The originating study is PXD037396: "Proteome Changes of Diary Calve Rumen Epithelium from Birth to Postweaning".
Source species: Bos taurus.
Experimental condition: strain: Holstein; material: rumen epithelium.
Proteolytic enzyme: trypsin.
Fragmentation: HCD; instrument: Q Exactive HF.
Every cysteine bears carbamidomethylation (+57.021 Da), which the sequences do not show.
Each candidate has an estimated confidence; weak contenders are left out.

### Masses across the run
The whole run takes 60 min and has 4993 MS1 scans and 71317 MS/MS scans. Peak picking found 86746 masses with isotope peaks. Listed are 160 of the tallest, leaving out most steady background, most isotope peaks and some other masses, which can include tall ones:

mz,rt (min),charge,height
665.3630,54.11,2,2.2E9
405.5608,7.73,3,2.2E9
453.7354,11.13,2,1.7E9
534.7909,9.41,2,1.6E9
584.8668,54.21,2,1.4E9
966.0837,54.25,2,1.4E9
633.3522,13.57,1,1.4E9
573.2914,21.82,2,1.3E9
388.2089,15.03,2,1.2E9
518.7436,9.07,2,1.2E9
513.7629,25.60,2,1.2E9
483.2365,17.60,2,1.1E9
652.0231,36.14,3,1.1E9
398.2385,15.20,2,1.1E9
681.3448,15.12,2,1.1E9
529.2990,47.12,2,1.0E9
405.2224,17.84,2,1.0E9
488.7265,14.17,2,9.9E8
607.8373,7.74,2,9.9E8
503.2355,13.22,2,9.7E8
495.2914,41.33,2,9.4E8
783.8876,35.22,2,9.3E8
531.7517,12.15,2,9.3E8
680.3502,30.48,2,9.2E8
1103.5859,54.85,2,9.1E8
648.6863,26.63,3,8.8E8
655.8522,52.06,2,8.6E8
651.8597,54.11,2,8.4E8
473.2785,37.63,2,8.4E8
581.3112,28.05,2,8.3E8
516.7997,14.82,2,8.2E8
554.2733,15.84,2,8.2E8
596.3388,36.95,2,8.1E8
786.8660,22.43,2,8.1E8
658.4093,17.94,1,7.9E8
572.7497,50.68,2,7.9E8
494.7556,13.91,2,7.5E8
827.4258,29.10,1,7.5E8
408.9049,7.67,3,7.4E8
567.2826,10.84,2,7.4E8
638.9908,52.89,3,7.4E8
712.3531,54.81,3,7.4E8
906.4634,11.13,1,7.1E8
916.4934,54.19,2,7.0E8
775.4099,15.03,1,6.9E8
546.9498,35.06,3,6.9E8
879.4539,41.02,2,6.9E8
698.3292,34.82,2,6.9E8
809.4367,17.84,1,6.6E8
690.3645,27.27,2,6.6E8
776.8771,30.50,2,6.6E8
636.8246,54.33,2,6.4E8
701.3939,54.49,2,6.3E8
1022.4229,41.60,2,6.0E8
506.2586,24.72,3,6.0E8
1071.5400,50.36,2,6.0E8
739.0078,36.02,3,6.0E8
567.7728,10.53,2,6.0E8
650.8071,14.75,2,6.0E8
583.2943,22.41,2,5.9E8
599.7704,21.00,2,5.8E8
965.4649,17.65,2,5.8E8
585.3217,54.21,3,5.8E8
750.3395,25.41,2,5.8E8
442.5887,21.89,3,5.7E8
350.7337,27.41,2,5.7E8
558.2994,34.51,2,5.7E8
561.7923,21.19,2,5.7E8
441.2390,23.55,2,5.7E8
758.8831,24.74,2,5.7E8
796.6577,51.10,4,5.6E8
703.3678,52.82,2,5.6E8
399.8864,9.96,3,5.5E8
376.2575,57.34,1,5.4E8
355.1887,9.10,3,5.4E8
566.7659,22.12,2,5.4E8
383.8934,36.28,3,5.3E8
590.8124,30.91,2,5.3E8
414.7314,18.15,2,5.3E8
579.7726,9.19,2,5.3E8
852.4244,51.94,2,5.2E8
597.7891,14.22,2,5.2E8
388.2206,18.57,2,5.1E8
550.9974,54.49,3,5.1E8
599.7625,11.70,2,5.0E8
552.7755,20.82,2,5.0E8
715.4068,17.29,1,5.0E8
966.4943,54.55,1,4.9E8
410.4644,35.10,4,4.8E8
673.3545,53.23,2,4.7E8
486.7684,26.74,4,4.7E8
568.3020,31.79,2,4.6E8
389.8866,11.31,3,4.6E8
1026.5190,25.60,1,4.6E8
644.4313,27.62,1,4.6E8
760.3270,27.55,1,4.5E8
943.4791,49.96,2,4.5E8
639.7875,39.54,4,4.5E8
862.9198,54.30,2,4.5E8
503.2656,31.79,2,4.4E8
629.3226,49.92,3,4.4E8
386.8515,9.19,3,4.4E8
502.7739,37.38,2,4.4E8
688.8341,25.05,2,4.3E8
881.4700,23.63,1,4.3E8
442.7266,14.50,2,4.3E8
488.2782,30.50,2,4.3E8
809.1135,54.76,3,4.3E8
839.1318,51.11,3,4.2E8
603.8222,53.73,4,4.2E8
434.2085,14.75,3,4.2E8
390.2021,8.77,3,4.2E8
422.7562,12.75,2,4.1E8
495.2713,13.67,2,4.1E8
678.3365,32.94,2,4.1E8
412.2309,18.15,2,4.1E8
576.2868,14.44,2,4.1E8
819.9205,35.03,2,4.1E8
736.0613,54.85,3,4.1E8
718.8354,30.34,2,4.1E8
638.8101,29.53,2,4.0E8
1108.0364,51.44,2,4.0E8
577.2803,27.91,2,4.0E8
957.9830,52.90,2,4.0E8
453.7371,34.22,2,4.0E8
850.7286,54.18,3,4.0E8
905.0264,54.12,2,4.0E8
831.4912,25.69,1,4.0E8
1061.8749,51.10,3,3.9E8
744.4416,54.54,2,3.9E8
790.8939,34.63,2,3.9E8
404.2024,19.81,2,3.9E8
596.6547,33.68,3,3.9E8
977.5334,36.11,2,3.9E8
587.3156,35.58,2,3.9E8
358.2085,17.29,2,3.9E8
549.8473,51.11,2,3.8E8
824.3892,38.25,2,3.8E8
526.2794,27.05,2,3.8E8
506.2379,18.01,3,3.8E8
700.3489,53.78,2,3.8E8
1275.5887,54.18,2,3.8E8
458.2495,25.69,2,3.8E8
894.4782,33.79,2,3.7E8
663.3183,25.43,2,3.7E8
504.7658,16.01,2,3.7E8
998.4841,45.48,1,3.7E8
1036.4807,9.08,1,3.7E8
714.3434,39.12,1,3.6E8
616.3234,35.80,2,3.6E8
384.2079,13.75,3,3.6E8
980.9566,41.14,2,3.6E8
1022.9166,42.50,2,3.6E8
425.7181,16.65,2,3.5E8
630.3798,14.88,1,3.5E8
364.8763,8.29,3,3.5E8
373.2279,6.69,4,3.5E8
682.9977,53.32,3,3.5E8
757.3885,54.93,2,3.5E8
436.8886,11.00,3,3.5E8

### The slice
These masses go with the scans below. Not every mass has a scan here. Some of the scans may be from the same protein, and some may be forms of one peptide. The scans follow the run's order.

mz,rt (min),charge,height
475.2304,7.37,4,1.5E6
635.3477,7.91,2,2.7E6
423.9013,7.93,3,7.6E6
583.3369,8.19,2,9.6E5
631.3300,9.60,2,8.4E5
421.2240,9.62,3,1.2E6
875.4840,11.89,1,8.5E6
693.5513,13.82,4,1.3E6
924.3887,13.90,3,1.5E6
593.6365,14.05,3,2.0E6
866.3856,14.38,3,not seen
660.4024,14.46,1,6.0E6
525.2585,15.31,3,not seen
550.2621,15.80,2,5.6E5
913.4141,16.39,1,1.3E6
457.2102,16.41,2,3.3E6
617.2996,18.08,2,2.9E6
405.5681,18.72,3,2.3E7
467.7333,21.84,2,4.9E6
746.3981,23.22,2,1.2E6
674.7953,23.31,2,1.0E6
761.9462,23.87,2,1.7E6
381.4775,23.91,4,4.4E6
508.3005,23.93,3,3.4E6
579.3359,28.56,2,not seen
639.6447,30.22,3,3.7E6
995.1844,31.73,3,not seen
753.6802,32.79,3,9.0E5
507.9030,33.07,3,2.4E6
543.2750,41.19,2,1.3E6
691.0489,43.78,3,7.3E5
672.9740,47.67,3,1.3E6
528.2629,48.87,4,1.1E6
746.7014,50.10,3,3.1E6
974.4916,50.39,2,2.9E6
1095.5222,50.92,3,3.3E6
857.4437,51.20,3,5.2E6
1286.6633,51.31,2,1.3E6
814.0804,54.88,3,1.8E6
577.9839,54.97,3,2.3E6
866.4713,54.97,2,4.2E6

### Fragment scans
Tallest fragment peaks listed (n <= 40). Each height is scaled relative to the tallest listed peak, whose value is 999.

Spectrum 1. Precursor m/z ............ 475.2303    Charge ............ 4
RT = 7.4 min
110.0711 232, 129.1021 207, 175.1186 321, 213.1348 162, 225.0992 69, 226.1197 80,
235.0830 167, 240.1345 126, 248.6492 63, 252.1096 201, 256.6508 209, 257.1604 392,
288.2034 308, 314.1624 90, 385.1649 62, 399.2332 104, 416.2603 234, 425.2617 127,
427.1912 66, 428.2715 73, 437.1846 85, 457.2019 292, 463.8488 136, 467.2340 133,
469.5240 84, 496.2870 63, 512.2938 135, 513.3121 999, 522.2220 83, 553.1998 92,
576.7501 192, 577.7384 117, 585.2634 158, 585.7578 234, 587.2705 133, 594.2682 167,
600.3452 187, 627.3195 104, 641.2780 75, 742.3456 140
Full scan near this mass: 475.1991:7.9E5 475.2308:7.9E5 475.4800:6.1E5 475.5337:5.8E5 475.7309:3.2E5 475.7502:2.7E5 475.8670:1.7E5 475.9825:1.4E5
Assignment: EKKEDSHSNDQSPQIR, 0.90
Explained peaks: 110.0711 immonium H | 175.1186 y1 | 225.0992 int. SH | 226.1197 int. PQ | 240.1345 b2-18 | 248.6492 y4-17^2+ | 257.1604 y4^2+ | 288.2034 y2 | 399.2332 y3-17 | 416.2603 y3 | 496.2870 y4-17 | 513.3121 y4 | 576.7501 b10-18^2+ | 585.7578 b10^2+ | 600.3452 y5
Probably co-isolated: NHEGDEDDSHIR (3+), giving 252.1096 b2 | 425.2617 y3 | 512.2938 y4 | 553.1998 b5 | 627.3195 y5 | 742.3456 y6

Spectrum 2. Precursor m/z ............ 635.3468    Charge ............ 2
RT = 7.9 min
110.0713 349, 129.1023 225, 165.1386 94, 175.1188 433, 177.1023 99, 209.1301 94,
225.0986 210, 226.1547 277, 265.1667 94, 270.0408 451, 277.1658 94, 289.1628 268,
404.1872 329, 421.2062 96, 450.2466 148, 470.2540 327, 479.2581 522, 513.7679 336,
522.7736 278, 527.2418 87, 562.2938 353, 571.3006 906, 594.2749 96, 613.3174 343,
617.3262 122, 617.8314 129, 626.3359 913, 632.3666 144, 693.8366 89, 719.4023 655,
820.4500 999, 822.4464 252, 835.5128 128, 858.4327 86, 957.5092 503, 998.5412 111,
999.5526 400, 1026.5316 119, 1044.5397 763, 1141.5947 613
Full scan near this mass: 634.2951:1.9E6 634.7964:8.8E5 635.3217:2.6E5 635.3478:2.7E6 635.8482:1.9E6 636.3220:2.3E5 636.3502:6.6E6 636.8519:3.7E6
Assignment: KPSHTSSVSIAR, 0.99
Explained peaks: 110.0713 immonium H | 175.1188 y1 | 209.1301 b2-17 | 225.0986 int. SH | 226.1547 b2 | 450.2466 b4 | 470.2540 y9-18^2+ | 479.2581 y9^2+ | 513.7679 y10-18^2+ | 522.7736 y10^2+ | 562.2938 y11-18^2+ | 571.3006 y11^2+ | 626.3359 precursor-18^2+ | 632.3666 y6 | 719.4023 y7 | 820.4500 y8 | 957.5092 y9 | 1026.5316 y10-18 | 1044.5397 y10 | 1141.5947 y11

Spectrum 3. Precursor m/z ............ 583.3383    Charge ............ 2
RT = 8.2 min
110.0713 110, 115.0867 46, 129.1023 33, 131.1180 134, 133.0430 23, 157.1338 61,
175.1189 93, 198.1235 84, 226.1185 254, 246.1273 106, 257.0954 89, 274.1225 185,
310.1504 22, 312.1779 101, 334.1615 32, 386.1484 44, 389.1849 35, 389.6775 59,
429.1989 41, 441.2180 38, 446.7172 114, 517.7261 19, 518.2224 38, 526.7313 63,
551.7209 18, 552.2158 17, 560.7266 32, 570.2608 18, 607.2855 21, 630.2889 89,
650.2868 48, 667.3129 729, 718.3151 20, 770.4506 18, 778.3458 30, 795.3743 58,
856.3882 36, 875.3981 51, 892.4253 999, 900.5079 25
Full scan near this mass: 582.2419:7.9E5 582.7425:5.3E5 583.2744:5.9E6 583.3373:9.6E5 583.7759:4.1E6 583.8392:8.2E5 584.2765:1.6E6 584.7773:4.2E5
Assignment: HKDVIINQAK, 0.60; none of these, 0.40
Explained peaks: 110.0713 immonium H | 129.1023 y1-18 | 900.5079 y8
Probably co-isolated: ICPQPEEHR (2+), giving 175.1189 y1 | 274.1225 b2 | 312.1779 y2 | 441.2180 y3 | 570.2608 y4 | 667.3129 y5 | 795.3743 y6 | 892.4253 y7

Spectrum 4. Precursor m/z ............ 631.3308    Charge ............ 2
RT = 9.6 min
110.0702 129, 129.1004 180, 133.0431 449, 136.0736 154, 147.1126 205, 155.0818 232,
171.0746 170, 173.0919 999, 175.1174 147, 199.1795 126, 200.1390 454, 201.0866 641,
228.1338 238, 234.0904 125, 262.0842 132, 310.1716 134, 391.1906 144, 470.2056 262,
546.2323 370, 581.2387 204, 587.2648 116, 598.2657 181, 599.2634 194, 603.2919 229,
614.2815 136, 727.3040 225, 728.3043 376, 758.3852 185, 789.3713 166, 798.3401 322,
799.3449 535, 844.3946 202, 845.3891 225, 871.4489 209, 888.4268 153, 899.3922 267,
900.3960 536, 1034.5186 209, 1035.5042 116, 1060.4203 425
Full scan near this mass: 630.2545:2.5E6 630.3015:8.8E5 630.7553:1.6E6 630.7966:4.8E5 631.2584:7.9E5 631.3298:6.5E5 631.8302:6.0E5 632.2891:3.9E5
Assignment: NLYLGHSSDKK, 0.90
Explained peaks: 110.0702 immonium H | 129.1004 y1-18 | 136.0736 immonium Y | 147.1126 y1 | 200.1390 a2 | 228.1338 b2 | 391.1906 b3 | 758.3852 y7 | 871.4489 y8 | 1034.5186 y9
Probably co-isolated: AECTAEQCYK (2+), giving 201.0866 b2 | 470.2056 y3 | 598.2657 y4 | 727.3040 y5 | 798.3401 y6 | 899.3922 y7

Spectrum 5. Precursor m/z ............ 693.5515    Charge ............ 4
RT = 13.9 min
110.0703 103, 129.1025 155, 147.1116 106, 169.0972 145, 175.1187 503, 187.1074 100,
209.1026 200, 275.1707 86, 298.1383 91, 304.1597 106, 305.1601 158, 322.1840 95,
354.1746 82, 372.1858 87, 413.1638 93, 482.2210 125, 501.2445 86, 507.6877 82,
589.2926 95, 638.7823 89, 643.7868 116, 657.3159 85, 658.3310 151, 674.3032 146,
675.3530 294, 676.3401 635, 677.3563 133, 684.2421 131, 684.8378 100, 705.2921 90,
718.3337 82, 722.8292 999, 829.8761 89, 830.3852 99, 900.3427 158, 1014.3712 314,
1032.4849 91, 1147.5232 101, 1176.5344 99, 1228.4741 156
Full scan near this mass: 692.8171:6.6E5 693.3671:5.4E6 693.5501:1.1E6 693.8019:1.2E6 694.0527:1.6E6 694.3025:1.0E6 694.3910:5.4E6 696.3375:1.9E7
Assignment: GSSDHAESENVDVPAEDEGKEGAGEQK, 0.99
Explained peaks: 110.0703 immonium H | 129.1025 y1-18 | 147.1116 y1 | 169.0972 int. PA | 209.1026 int. HA | 275.1707 y2 | 298.1383 int. PAE | 372.1858 int. GKEG | 413.1638 int. PAED | 482.2210 y14^3+ | 507.6877 b10^2+ | 589.2926 y6 | 638.7823 y12^2+ | 674.3032 y13^2+ | 718.3337 y7 | 722.8292 y14^2+ | 829.8761 y16^2+ | 830.3852 y16^2+ 13C | 1014.3712 b10 | 1032.4849 y10 | 1147.5232 y11 | 1228.4741 b12

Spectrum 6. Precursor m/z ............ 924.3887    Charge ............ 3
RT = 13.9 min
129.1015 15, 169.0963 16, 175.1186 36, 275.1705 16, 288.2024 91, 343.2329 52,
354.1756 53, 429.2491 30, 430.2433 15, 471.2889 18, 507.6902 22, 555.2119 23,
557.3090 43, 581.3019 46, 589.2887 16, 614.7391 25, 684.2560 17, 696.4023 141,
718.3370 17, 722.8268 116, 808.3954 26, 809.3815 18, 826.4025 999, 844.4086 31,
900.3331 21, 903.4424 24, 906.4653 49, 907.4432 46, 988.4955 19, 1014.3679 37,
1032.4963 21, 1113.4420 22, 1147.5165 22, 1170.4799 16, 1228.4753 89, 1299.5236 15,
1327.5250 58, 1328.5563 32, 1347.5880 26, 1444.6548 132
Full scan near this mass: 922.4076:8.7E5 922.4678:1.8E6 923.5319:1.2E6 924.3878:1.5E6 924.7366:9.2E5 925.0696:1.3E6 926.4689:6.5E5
The same neutral mass as scan 5, in a different charge state and at about the same time. Recurring here: scan 5's b10^2+, b12, y2, y6, y7, y10, y11 and y14^2+.
Assignment: GSSDHAESENVDVPAEDEGKEGAGEQK, 0.90
Explained peaks: 129.1015 y1-18 | 275.1705 y2 | 507.6902 b10^2+ | 555.2119 b6 | 589.2887 y6 | 614.7391 b12^2+ | 684.2560 b7 | 718.3370 y7 | 722.8268 y14^2+ | 900.3331 b9 | 903.4424 y9 | 1014.3679 b10 | 1032.4963 y10 | 1113.4420 b11 | 1147.5165 y11 | 1228.4753 b12 | 1327.5250 b13 | 1347.5880 y13 | 1444.6548 y14

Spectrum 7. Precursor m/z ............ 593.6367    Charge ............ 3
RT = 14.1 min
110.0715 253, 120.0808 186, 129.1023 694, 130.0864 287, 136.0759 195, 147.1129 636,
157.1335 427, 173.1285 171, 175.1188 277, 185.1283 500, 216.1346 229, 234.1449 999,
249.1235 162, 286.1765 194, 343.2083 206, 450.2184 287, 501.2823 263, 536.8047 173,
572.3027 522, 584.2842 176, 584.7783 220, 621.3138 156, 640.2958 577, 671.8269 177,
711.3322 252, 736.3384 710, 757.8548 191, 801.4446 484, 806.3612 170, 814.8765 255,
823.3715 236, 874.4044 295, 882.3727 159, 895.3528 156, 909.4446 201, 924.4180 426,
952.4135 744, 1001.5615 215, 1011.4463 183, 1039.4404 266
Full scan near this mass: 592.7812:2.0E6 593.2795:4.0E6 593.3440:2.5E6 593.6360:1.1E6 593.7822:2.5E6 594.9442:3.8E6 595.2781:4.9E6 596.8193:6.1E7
Assignment: KLDPLGQQTCSAHPAR, 0.60; NSVKQQSKMTLGQDSK, 0.10; none of these, 0.30
Explained peaks for the leading candidate: 110.0715 immonium H | 175.1188 y1 | 343.2083 y3 | 450.2184 y8^2+ | 621.3138 y6-17 | 882.3727 y8-17

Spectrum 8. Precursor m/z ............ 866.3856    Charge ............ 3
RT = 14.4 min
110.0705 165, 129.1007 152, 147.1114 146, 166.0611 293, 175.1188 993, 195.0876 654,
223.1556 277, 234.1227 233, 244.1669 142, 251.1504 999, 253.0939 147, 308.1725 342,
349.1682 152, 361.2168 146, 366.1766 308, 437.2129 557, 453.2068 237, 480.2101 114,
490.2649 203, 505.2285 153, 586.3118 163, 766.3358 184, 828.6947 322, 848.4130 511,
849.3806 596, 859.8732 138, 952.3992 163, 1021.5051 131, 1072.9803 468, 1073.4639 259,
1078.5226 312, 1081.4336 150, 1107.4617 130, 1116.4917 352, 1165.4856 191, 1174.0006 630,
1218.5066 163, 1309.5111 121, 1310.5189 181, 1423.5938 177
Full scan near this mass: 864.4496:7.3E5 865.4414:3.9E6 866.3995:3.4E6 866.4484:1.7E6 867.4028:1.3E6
Assignment: LHDSPLTDENKEHEADTANMSDK, 0.99
Explained peaks: 110.0705 immonium H | 129.1007 y1-18 | 147.1114 y1 | 223.1556 a2 | 251.1504 b2 | 253.0939 int. HD | 349.1682 y3 | 366.1766 b3 | 453.2068 b4 | 480.2101 y4 | 766.3358 y7 | 859.8732 y15^2+ | 952.3992 y9 | 1072.9803 y19^2+ | 1081.4336 y10 | 1116.4917 y20^2+ | 1165.4856 y21-17^2+ | 1174.0006 y21^2+ | 1218.5066 y11

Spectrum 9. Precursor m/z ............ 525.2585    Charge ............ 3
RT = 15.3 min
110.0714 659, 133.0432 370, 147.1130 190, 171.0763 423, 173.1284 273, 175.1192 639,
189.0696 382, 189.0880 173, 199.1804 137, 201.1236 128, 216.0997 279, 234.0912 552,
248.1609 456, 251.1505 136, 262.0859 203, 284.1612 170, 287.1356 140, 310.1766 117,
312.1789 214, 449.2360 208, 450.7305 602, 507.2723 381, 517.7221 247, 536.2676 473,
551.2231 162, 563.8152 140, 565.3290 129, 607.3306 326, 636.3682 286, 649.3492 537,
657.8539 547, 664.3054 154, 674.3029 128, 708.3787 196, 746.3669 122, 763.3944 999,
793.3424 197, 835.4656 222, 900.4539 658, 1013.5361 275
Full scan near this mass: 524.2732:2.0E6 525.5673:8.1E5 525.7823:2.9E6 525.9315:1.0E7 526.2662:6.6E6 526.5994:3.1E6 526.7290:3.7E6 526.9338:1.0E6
Assignment: none found

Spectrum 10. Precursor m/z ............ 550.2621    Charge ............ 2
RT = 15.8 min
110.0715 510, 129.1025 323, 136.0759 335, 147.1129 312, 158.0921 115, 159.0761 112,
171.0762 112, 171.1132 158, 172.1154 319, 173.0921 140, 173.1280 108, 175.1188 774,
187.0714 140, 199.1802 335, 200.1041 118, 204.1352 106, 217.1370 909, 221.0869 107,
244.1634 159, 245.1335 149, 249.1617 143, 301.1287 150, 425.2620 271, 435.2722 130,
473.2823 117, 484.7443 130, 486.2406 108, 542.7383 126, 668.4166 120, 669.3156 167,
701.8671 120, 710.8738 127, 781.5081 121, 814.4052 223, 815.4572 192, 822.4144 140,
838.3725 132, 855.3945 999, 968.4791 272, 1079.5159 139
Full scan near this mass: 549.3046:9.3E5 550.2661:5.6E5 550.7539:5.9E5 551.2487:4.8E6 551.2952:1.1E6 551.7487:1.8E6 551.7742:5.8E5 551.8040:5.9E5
Assignment: MLGEEDHLR, 0.99
Explained peaks: 110.0715 immonium H | 158.0921 y1-17 | 159.0761 int. GE-28 | 171.1132 int. LG | 175.1188 y1 | 187.0714 int. GE | 217.1370 a2 | 245.1335 b2 | 425.2620 y3 | 484.7443 y8^2+ | 838.3725 y7-17 | 855.3945 y7 | 968.4791 y8

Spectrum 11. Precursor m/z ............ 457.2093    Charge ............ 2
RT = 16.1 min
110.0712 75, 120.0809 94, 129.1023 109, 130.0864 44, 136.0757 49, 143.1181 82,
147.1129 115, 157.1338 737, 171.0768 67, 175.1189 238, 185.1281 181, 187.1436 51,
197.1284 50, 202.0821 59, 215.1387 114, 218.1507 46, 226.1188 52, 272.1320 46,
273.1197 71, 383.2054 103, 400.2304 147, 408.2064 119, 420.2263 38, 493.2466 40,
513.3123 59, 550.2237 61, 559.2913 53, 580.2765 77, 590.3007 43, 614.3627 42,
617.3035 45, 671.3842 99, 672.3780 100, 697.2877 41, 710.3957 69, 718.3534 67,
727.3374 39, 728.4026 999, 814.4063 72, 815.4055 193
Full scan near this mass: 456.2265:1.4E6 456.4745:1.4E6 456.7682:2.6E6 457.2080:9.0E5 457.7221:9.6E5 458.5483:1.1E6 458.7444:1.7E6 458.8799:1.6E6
Assignment: ADFSGMSAK, 0.90
Explained peaks: 120.0809 immonium F | 129.1023 y1-18 | 130.0864 y1-17 | 147.1129 y1 | 218.1507 y2 | 493.2466 y5 | 580.2765 y6 | 727.3374 y7

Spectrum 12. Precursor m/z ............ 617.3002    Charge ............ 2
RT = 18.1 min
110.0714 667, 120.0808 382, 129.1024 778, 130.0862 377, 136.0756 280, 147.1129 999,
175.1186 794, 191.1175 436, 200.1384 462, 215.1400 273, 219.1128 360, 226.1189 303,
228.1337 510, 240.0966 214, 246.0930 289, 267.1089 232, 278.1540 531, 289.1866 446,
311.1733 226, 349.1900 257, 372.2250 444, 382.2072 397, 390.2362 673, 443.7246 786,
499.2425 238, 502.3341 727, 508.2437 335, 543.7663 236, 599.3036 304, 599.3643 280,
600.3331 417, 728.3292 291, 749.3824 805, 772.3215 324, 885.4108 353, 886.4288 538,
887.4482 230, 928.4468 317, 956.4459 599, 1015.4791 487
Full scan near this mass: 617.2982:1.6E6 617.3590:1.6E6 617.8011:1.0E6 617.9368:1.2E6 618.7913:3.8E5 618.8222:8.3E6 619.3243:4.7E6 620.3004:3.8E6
Assignment: FAEHGETLAMK, 0.99
Explained peaks: 110.0714 immonium H | 120.0808 immonium F | 129.1024 y1-18 | 130.0862 y1-17 | 147.1129 y1 | 191.1175 a2 | 215.1400 int. TL | 219.1128 b2 | 267.1089 int. EH | 278.1540 y2 | 349.1900 y3 | 443.7246 y8^2+ | 499.2425 y9-18^2+ | 508.2437 y9^2+ | 543.7663 y10^2+ | 749.3824 y7 | 772.3215 b7 | 885.4108 b8 | 928.4468 a9 | 956.4459 b9 | 1015.4791 y9

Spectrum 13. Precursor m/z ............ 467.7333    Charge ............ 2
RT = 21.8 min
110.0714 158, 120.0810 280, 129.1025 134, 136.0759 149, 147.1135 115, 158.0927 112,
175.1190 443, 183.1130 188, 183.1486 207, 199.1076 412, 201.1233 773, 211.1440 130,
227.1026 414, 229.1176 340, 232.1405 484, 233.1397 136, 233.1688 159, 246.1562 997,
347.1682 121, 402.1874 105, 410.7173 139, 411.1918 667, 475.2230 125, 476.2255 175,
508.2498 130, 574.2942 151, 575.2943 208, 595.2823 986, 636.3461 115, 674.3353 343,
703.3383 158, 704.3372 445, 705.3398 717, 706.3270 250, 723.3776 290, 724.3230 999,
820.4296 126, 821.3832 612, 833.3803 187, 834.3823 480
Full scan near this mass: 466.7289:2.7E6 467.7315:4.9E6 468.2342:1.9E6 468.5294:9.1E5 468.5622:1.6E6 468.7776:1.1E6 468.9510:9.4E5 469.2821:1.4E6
Assignment: QTSEKEGR, 0.90
Explained peaks: 158.0927 y1-17 | 175.1190 y1 | 232.1405 y2 | 574.2942 b5 | 703.3383 b6 | 705.3398 y6

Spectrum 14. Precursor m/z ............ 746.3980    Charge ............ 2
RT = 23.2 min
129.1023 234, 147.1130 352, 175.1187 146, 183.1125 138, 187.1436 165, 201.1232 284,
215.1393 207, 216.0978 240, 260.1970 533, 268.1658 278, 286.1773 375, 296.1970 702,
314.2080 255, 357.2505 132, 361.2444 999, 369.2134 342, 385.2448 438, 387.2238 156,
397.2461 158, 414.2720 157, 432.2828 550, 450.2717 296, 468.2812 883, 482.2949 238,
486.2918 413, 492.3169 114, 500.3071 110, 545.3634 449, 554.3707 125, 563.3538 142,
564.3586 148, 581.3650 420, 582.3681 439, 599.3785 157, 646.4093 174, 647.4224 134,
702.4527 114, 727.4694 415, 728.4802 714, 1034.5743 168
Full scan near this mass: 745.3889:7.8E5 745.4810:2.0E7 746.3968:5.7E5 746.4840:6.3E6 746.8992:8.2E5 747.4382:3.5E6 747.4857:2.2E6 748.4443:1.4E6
Assignment: NTELSKEELLSTK, 0.90
Explained peaks: 129.1023 y1-18 | 147.1130 y1 | 216.0978 b2 | 1034.5743 y9

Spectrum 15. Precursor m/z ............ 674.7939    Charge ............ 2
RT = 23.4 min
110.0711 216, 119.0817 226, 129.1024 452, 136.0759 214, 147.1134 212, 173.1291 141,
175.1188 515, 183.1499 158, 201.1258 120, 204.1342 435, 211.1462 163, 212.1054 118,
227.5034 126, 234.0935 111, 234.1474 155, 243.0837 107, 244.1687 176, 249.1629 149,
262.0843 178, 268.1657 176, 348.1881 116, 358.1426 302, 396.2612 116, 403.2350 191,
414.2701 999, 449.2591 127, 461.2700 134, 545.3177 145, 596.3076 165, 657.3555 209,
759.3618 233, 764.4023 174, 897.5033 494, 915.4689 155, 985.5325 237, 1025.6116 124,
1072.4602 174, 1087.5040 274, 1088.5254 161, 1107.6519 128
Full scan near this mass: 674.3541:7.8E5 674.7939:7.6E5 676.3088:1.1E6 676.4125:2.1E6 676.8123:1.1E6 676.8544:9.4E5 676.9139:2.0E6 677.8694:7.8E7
Assignment: TCGDGVYTFNSK, 0.99
Explained peaks: 129.1024 y1-18 | 136.0759 immonium Y | 147.1134 y1 | 234.0935 a2 | 234.1474 y2 | 262.0843 b2 | 348.1881 y3 | 596.3076 y5 | 759.3618 y6 | 915.4689 y8 | 1087.5040 y10

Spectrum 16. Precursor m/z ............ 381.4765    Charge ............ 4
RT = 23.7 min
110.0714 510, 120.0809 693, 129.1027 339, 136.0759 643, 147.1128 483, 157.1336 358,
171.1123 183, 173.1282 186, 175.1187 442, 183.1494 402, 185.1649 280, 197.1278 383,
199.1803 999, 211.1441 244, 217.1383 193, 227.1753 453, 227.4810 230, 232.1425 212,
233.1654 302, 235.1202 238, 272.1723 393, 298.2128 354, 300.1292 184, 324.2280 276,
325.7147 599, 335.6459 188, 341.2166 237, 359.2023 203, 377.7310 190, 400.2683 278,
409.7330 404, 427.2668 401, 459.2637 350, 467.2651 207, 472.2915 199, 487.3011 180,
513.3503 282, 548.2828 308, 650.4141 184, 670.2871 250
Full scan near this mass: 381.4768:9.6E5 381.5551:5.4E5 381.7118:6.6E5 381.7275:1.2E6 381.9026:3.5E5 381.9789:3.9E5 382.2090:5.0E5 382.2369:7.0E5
Assignment: LLALYNQGHIKPR, 0.99
Explained peaks: 110.0714 immonium H | 136.0759 immonium Y | 175.1187 y1 | 199.1803 a2 | 227.1753 b2 | 272.1723 y2 | 298.2128 b3 | 300.1292 int. NQG | 325.7147 y5^2+ | 400.2683 y3 | 409.7330 y7-17^2+ | 513.3503 y4 | 548.2828 y9-17^2+ | 650.4141 y5

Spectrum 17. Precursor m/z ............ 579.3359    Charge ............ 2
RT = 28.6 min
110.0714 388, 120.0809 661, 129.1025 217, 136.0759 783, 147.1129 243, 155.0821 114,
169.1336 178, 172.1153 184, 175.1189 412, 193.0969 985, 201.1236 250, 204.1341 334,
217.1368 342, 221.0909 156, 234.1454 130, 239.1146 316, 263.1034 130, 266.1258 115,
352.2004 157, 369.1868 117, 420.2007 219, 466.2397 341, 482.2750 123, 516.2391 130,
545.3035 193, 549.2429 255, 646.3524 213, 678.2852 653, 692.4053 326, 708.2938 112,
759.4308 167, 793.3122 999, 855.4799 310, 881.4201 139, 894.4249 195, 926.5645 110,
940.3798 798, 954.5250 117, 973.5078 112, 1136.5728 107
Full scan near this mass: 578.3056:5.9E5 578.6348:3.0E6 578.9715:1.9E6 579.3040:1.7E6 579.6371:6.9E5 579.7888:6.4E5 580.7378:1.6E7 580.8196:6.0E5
Assignment: RPDIPIYVGK, 0.99
Explained peaks: 129.1025 y1-18 | 136.0759 immonium Y | 147.1129 y1 | 204.1341 y2 | 369.1868 b3 | 482.2750 b4 | 692.4053 b6 | 855.4799 b7 | 954.5250 b8

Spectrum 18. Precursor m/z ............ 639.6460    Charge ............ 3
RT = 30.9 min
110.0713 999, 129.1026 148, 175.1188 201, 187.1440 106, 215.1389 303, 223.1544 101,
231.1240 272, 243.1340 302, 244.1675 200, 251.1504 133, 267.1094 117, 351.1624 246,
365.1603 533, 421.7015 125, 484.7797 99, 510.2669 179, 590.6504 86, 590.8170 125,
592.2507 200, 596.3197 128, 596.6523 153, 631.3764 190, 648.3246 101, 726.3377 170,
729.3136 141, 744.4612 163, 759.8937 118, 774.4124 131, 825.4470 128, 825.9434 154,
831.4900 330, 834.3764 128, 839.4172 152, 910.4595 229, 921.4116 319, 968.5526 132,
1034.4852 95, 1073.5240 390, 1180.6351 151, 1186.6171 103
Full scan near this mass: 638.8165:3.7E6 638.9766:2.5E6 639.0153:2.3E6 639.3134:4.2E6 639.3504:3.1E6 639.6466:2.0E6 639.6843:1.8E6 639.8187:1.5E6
Assignment: QMLQFPHISQCEELR picked at isotope +1, 0.40; ELIEELNRSVPDEDMK, 0.15; none of these, 0.45
Explained peaks for the leading candidate: 110.0713 immonium H | 175.1188 y1 | 648.3246 b5 | 834.3764 y6 | 921.4116 y7 | 1034.4852 y8
Probably co-isolated: HEMPPHIYAITDTAYR (3+), giving 267.1094 b2 | 510.2669 y4 | 592.2507 b5 | 726.3377 y6 | 729.3136 b6 | 910.4595 y8 | 1073.5240 y9 | 1186.6171 y10

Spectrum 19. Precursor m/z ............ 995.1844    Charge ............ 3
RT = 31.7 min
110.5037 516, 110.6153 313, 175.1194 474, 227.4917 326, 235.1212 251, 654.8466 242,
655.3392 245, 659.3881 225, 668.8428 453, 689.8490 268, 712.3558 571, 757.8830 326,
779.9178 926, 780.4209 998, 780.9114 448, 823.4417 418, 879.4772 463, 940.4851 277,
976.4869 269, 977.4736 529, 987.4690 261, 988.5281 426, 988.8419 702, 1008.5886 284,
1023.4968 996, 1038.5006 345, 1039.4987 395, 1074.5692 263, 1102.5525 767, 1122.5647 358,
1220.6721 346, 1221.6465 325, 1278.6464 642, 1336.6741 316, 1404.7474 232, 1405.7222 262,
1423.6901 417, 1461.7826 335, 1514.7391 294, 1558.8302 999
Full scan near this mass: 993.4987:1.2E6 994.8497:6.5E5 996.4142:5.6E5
Assignment: LRPQSAQSSFPHSPGPSPDVHLATLAQR picked at isotope +2, 0.90
Explained peaks: 175.1194 y1 | 659.3881 y6 | 668.8428 b12^2+ | 712.3558 b13^2+ | 779.9178 y15^2+ | 780.4209 y15^2+ 13C | 823.4417 y16^2+ | 940.4851 y18^2+ | 987.4690 b19^2+ | 988.5281 precursor-18^3+ | 988.8419 precursor-17^3+ | 1008.5886 y9 | 1074.5692 a10 | 1102.5525 b10 | 1220.6721 y11 | 1336.6741 b12 | 1404.7474 y13 | 1405.7222 b13-18 | 1423.6901 b13 | 1461.7826 y14 | 1558.8302 y15

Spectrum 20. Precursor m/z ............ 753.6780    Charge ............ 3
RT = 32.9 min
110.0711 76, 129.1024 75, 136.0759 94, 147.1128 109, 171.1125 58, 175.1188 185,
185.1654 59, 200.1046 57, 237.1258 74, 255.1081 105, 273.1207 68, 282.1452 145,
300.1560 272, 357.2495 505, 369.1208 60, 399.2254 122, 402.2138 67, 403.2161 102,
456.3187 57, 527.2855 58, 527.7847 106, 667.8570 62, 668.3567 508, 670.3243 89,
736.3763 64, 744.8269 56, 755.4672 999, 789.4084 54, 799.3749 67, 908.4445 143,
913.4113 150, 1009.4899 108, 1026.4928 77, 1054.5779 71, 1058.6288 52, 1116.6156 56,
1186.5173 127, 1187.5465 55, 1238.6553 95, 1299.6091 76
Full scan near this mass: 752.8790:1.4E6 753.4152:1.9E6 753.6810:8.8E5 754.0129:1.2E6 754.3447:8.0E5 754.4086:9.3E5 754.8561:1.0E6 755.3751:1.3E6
Assignment: GNTAAQMSQALCLNESGDVHR, 0.90
Explained peaks: 110.0711 immonium H | 175.1188 y1 | 255.1081 b3-18 | 273.1207 b3 | 670.3243 y6 | 799.3749 y7 | 913.4113 y8 | 1026.4928 y9 | 1186.5173 y10 | 1299.6091 y11

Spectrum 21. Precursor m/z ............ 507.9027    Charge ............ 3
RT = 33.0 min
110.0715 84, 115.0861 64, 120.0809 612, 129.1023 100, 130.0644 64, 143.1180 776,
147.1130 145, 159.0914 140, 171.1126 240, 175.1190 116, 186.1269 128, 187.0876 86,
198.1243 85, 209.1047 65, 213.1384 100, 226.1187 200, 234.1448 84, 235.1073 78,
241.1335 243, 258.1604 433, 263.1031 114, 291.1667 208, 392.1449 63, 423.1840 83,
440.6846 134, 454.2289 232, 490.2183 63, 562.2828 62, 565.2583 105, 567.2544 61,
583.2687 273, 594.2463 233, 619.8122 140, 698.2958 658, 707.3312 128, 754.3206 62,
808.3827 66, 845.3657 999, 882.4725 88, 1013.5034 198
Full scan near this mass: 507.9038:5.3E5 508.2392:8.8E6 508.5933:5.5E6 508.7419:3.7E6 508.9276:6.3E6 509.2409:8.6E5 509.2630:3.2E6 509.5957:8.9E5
Assignment: AHDGSVFTLCQMR, 0.99
Explained peaks: 110.0715 immonium H | 120.0809 immonium F | 175.1190 y1 | 209.1047 b2 | 562.2828 y9-18^2+ | 567.2544 b6 | 594.2463 y4 | 707.3312 y5 | 808.3827 y6
Probably co-isolated: GLFDEYGSK (2+), giving 147.1130 y1 | 171.1126 b2 | 234.1448 y2 | 291.1667 y3 | 454.2289 y4 | 583.2687 y5 | 698.2958 y6 | 845.3657 y7

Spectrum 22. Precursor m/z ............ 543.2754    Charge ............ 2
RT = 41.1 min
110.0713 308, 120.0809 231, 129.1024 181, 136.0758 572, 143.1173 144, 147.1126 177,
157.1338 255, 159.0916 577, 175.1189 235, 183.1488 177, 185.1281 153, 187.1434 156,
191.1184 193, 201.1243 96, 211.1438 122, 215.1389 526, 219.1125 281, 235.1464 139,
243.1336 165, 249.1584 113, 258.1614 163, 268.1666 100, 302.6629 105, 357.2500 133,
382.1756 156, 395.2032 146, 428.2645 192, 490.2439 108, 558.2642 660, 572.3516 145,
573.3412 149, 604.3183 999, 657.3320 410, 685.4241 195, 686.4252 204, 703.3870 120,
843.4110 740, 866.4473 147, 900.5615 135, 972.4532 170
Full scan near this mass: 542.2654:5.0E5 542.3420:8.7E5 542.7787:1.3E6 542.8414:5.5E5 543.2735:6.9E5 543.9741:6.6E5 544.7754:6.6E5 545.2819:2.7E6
Assignment: LEWVYGYR, 0.99
Explained peaks: 136.0758 immonium Y | 159.0916 immonium W | 175.1189 y1 | 215.1389 a2 | 243.1336 b2 | 395.2032 y3 | 558.2642 y4 | 657.3320 y5 | 843.4110 y6 | 972.4532 y7
Probably co-isolated: FAYVPFGAGR (2+), giving 219.1125 b2 | 382.1756 b3 | 604.3183 y6 | 703.3870 y7 | 866.4473 y8

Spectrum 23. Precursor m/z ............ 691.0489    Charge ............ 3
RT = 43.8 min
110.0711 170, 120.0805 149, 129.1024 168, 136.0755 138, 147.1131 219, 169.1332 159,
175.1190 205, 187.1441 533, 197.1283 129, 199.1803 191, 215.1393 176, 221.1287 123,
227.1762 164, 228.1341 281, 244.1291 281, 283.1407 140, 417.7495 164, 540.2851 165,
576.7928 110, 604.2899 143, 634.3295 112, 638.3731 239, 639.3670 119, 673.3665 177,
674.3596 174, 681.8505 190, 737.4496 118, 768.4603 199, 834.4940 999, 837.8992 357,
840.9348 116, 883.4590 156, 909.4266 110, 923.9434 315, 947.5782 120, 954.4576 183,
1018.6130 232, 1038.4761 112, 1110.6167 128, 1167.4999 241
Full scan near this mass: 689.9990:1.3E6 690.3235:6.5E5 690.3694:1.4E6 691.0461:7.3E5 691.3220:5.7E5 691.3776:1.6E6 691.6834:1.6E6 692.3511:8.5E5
Assignment: GPQVTVDGEAVALPVAVGHVR, 0.90
Explained peaks: 110.0711 immonium H | 175.1190 y1 | 228.1341 int. AVG | 283.1407 b3 | 417.7495 y8^2+ | 638.3731 y6 | 737.4496 y7 | 834.4940 y8 | 947.5782 y9 | 954.4576 b10 | 1018.6130 y10

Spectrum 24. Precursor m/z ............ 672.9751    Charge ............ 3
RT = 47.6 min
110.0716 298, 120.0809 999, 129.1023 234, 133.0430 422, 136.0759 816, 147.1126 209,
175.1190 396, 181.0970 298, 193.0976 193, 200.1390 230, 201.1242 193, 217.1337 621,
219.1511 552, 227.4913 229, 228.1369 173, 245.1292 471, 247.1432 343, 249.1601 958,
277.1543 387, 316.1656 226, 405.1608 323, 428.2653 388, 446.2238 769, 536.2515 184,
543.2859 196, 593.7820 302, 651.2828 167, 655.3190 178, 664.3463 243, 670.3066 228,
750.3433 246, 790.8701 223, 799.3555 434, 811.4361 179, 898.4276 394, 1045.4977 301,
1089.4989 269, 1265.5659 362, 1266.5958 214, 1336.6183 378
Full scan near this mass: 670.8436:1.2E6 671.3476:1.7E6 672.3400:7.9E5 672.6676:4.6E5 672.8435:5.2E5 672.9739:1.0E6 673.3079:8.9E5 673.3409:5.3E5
Assignment: IYCPFAGYFVESHPSDK, 0.99
Explained peaks: 110.0716 immonium H | 120.0809 immonium F | 129.1023 y1-18 | 133.0430 immonium C(cam) | 136.0759 immonium Y | 147.1126 y1 | 217.1337 int. PF-28 | 219.1511 int. FV-28 | 245.1292 int. PF | 247.1432 int. FV | 249.1601 a2 | 277.1543 b2 | 316.1656 int. PFA | 405.1608 int. CPF | 446.2238 y4 | 536.2515 int. PFAGY | 670.3066 y6 | 790.8701 y14^2+ | 799.3555 y7 | 898.4276 y8 | 1045.4977 y9 | 1265.5659 y11 | 1336.6183 y12

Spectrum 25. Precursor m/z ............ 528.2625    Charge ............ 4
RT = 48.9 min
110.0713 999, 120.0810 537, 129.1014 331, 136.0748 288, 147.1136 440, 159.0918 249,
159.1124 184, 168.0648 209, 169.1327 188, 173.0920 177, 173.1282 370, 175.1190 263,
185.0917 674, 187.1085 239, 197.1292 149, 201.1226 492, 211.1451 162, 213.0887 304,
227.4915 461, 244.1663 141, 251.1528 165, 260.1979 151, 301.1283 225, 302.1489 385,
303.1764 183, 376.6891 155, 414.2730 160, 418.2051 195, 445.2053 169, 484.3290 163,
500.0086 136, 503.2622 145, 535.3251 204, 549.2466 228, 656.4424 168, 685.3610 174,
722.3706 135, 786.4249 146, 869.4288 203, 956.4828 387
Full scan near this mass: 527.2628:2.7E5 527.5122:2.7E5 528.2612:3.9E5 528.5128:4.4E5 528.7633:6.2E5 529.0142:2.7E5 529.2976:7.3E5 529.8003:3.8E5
Assignment: DPDIYHHLFWNHFQIK, 0.90
Explained peaks: 110.0713 immonium H | 120.0810 immonium F | 129.1014 y1-18 | 136.0748 immonium Y | 147.1136 y1 | 159.0918 immonium W | 185.0917 a2 | 213.0887 b2 | 260.1979 y2 | 535.3251 y4 | 685.3610 y10^2+ | 786.4249 y6

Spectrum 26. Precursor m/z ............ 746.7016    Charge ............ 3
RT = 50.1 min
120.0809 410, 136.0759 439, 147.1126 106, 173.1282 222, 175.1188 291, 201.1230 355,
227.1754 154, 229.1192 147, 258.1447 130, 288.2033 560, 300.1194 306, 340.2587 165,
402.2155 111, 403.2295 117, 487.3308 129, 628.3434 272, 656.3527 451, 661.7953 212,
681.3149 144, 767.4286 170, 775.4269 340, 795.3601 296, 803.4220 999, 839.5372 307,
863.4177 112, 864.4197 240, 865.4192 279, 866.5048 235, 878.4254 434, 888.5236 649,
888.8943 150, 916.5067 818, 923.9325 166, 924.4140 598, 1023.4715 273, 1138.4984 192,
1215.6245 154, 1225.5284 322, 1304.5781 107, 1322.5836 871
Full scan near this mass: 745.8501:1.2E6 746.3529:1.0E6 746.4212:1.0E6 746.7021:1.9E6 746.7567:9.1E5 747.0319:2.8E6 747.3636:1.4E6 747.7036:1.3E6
Assignment: GRPITMFIPSDVENYDDIR, 0.99
Explained peaks: 120.0809 immonium F | 136.0759 immonium Y | 175.1188 y1 | 201.1230 int. VE-28 | 229.1192 int. VE | 288.2033 y2 | 300.1194 int. PSD | 402.2155 b7^2+ | 403.2295 y3 | 656.3527 b6 | 661.7953 y11^2+ | 681.3149 y5 | 775.4269 a7 | 795.3601 y6 | 803.4220 b7 | 916.5067 b8 | 1023.4715 y8 | 1138.4984 y9 | 1215.6245 b11 | 1225.5284 y10 | 1304.5781 y11-18 | 1322.5836 y11

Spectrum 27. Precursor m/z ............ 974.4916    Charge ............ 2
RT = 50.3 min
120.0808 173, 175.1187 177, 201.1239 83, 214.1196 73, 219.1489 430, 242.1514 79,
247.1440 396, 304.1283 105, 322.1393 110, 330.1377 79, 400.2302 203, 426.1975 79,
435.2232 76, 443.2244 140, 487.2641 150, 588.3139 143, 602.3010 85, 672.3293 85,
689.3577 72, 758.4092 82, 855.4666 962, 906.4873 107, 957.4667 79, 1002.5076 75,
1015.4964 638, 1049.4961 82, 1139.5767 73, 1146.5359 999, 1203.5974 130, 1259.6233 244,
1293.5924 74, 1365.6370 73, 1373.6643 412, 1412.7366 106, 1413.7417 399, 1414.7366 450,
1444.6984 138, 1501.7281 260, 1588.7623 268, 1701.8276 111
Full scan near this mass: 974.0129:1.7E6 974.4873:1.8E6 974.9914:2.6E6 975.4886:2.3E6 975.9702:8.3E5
Assignment: FVLSGANIMCPGLTSPGAR, 0.99
Explained peaks: 120.0808 immonium F | 175.1187 y1 | 201.1239 int. LS | 219.1489 a2 | 247.1440 b2 | 330.1377 int. SGAN | 400.2302 y4 | 487.2641 y5 | 588.3139 y6 | 672.3293 b7-17 | 689.3577 b7 | 758.4092 y8 | 855.4666 y9 | 1015.4964 y10 | 1146.5359 y11 | 1259.6233 y12 | 1373.6643 y13 | 1444.6984 y14 | 1501.7281 y15 | 1588.7623 y16 | 1701.8276 y17

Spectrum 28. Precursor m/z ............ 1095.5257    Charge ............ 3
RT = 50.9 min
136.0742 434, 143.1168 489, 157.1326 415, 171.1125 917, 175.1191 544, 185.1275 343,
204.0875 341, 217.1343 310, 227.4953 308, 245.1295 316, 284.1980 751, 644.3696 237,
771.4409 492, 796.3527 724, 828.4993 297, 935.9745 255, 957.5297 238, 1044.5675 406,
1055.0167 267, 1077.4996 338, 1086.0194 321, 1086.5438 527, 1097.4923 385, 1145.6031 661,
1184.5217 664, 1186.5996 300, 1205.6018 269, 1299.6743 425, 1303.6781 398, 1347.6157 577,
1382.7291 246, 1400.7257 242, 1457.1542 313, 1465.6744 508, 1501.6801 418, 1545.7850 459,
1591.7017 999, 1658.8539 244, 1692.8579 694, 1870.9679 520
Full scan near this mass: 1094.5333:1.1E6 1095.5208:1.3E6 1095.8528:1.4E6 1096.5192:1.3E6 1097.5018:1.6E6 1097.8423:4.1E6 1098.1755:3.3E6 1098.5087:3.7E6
Assignment: AVLASMDNENMHTPDIGGQGTTSEAIQDIIR, 0.90
Explained peaks: 143.1168 a2 | 157.1326 int. LA-28 | 171.1125 b2 | 175.1191 y1 | 185.1275 int. LA | 284.1980 b3 | 644.3696 y5 | 828.4993 y7 | 935.9745 y18^2+ | 957.5297 y8 | 1044.5675 y9 | 1055.0167 y20^2+ | 1145.6031 y10 | 1303.6781 y12 | 1347.6157 y25-18^2+ | 1457.1542 y27-17^2+ | 1465.6744 y27^2+ | 1545.7850 y15 | 1658.8539 y16 | 1870.9679 y18

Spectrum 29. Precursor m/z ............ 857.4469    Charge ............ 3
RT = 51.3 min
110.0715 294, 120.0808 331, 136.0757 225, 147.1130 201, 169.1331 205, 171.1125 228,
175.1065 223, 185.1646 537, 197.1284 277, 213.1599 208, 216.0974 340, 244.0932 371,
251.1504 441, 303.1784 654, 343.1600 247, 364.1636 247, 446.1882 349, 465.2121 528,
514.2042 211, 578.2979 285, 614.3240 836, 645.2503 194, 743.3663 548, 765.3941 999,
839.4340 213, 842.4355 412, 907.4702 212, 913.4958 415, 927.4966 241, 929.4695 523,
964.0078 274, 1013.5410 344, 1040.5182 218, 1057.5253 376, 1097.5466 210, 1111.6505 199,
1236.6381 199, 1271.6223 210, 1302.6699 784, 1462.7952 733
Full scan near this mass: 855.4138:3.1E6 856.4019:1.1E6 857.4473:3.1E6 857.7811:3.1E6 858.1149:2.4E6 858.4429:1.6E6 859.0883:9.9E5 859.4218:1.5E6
Assignment: TTNEVVLAVGFHPTDANIIITCGK, 0.90
Explained peaks: 110.0715 immonium H | 120.0808 immonium F | 147.1130 y1 | 175.1065 a2 | 343.1600 int. NEV | 364.1636 y3 | 446.1882 b4 | 465.2121 y4 | 578.2979 y5 | 907.4702 y17^2+ | 964.0078 y18^2+ | 1013.5410 y19^2+ | 1302.6699 y12
Probably co-isolated: AVFPQNGLVVSSVDVQSVEPVDQR (3+), giving 171.1125 b2 | 303.1784 y2 | 614.3240 y5 | 743.3663 y6 | 842.4355 y7 | 929.4695 y8 | 1057.5253 y9 | 1271.6223 y11

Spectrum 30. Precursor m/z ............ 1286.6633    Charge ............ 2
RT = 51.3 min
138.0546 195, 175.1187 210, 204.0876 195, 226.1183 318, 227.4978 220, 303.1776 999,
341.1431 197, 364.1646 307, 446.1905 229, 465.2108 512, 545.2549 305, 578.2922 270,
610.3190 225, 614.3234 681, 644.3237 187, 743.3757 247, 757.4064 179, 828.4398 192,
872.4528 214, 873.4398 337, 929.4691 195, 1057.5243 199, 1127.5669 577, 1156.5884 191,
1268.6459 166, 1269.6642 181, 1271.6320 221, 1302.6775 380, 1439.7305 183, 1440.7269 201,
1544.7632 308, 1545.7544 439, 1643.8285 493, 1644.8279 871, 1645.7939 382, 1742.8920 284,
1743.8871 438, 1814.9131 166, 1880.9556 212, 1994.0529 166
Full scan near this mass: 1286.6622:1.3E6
Assignment: TTNEVVLAVGFHPTDANIIITCGK picked at isotope +2, 0.85; none of these, 0.15
Explained peaks: 364.1646 y3 | 446.1905 b4 | 465.2108 y4 | 545.2549 b5 | 578.2922 y5 | 644.3237 b6 | 757.4064 b7 | 828.4398 b8 | 1268.6459 b12 | 1302.6775 y12 | 1439.7305 y13 | 1440.7269 y13 13C | 1643.8285 y15 | 1644.8279 y15 13C | 1742.8920 y16 | 1743.8871 y16 13C

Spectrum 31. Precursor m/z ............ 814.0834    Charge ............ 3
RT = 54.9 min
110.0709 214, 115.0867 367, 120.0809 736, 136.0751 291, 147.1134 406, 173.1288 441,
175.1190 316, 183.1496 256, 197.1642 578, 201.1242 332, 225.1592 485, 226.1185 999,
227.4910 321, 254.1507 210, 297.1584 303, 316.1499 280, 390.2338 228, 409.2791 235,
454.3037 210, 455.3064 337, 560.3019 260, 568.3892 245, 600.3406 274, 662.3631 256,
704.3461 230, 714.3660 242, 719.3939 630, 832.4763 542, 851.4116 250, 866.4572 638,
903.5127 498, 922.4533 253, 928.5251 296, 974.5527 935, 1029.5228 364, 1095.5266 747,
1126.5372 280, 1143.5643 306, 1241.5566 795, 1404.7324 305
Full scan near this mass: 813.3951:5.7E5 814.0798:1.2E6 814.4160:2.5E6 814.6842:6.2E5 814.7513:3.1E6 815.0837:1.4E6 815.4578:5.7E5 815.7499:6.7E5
Assignment: LPMFSQFAGFDPQAALSEIATAK, 0.99
Explained peaks: 120.0809 immonium F | 147.1134 y1 | 183.1496 a2 | 201.1242 y2-17 | 226.1185 int. PQ | 297.1584 int. PQA | 390.2338 y4 | 600.3406 y12^2+ | 704.3461 b6 | 719.3939 y7 | 832.4763 y8 | 851.4116 b7 | 903.5127 y9 | 922.4533 b8 | 974.5527 y10 | 1126.5372 b10 | 1241.5566 b11

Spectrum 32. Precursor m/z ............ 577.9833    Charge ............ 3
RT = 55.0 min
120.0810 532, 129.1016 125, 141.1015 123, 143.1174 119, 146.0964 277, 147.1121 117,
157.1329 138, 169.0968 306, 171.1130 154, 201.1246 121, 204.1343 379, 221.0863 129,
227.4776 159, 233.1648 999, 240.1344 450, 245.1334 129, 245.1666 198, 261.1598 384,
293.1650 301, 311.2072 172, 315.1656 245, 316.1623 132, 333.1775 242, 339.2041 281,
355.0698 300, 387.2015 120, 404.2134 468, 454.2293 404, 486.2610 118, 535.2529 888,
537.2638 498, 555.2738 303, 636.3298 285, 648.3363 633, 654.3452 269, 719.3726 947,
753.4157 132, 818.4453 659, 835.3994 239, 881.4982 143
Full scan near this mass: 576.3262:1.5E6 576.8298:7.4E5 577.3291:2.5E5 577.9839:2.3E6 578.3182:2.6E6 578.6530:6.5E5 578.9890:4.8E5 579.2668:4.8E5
Assignment: LFPAAVDTVVAIMAEGK, 0.99
Explained peaks: 120.0810 immonium F | 129.1016 y1-18 | 141.1015 int. PA-28 | 143.1174 int. AV-28 | 147.1121 y1 | 169.0968 int. PA | 171.1130 int. AV | 201.1246 int. TV | 204.1343 y2 | 233.1648 a2 | 240.1344 int. PAA | 245.1334 int. IM | 261.1598 b2 | 315.1656 y3-18 | 316.1623 y6-17^2+ | 333.1775 y3 | 339.2041 int. PAAV | 387.2015 int. FPAA | 404.2134 y4 | 454.2293 int. PAAVD | 535.2529 y5 | 555.2738 int. PAAVDT | 648.3363 y6 | 719.3726 y7 | 818.4453 y8

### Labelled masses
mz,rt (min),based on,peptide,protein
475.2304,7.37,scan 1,EKKEDSHSNDQSPQIR,EML4
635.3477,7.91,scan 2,KPSHTSSVSIAR,EML4
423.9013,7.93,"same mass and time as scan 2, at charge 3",KPSHTSSVSIAR,EML4
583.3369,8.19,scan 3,HKDVIINQAK (uncertain),"EML4, if the peptide is right"
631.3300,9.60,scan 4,NLYLGHSSDKK,HP
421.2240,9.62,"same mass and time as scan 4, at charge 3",NLYLGHSSDKK,HP
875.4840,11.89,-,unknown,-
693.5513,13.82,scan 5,GSSDHAESENVDVPAEDEGKEGAGEQK,ILF3
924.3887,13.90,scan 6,GSSDHAESENVDVPAEDEGKEGAGEQK,ILF3
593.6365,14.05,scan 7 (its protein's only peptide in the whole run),KLDPLGQQTCSAHPAR (uncertain),"NOP10, if the peptide is right (rests on one peptide)"
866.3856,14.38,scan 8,LHDSPLTDENKEHEADTANMSDK,NAA15
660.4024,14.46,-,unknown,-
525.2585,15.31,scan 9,unknown,-
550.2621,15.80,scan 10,MLGEEDHLR,SERPINB8
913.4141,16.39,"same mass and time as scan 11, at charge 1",ADFSGMSAK,SERPINB8
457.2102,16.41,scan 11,ADFSGMSAK,SERPINB8
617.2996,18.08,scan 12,FAEHGETLAMK,NAA15
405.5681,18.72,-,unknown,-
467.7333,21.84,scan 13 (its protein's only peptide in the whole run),QTSEKEGR,CALD1 (rests on one peptide)
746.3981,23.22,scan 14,NTELSKEELLSTK,MRPS35
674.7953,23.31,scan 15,TCGDGVYTFNSK,HP
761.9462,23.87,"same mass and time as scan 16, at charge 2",LLALYNQGHIKPR,VAT1
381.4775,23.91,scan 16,LLALYNQGHIKPR,VAT1
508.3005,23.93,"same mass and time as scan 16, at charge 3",LLALYNQGHIKPR,VAT1
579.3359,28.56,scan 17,RPDIPIYVGK,CMAH
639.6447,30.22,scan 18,QMLQFPHISQCEELR picked at isotope +1 (only a guess),-
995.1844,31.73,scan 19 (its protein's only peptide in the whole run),LRPQSAQSSFPHSPGPSPDVHLATLAQR picked at isotope +2,AUP1 (rests on one peptide)
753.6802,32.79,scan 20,GNTAAQMSQALCLNESGDVHR,SERPINB8
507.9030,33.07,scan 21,AHDGSVFTLCQMR,EML4
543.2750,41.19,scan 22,LEWVYGYR,EML4
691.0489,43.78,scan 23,GPQVTVDGEAVALPVAVGHVR,FCGBP
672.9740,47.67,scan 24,IYCPFAGYFVESHPSDK,CMAH
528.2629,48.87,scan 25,DPDIYHHLFWNHFQIK,CMAH
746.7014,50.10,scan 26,GRPITMFIPSDVENYDDIR,EML4
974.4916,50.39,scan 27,FVLSGANIMCPGLTSPGAR,PUA domain-containing protein (A0AAA9SNR2)
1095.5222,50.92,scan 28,AVLASMDNENMHTPDIGGQGTTSEAIQDIIR,IDH3G
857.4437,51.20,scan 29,TTNEVVLAVGFHPTDANIIITCGK,EML4
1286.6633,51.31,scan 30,TTNEVVLAVGFHPTDANIIITCGK picked at isotope +2,EML4
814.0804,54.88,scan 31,LPMFSQFAGFDPQAALSEIATAK,BoLA-DQA2
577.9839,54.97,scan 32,LFPAAVDTVVAIMAEGK,PUA domain-containing protein (A0AAA9SNR2)
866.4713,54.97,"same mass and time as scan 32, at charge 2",LFPAAVDTVVAIMAEGK,PUA domain-containing protein (A0AAA9SNR2)

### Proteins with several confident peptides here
- Scans 1, 2, 21, 22, 26, 29 and 30: 6 peptides of Echinoderm microtubule-associated protein-like 4 (EML4, A0AAA9S0H3). These scans cover residues 109-120, 144-159, 261-279, 289-296, 435-458 and 535-547 of its 1009 residues. Scan 3 may belong here too.
- Scans 4 and 15: 2 peptides of Haptoglobin (HP, Q2TBU0). These scans cover residues 114-125 and 198-208 of its 401 residues.
- Scans 8 and 12: 2 peptides of N-alpha-acetyltransferase 15, NatA auxiliary subunit (NAA15, A0AAA9RY84). These scans cover residues 133-143 and 659-681 of its 957 residues.
- Scans 10, 11 and 20: 3 peptides of Serpin B8 (SERPINB8, Q5BIR5). These scans cover residues 18-26, 48-68 and 297-305 of its 374 residues.
- Scans 17, 24 and 25: 3 peptides of Cytidine monophosphate-N-acetylneuraminic acid hydroxylase (CMAH, A0AAA9S174). These scans cover residues 213-222, 364-380 and 556-571 of its 587 residues.
- Scans 27 and 32: 2 peptides of PUA domain-containing protein (LOC515358, A0AAA9SNR2). These scans cover residues 104-139 of its 254 residues.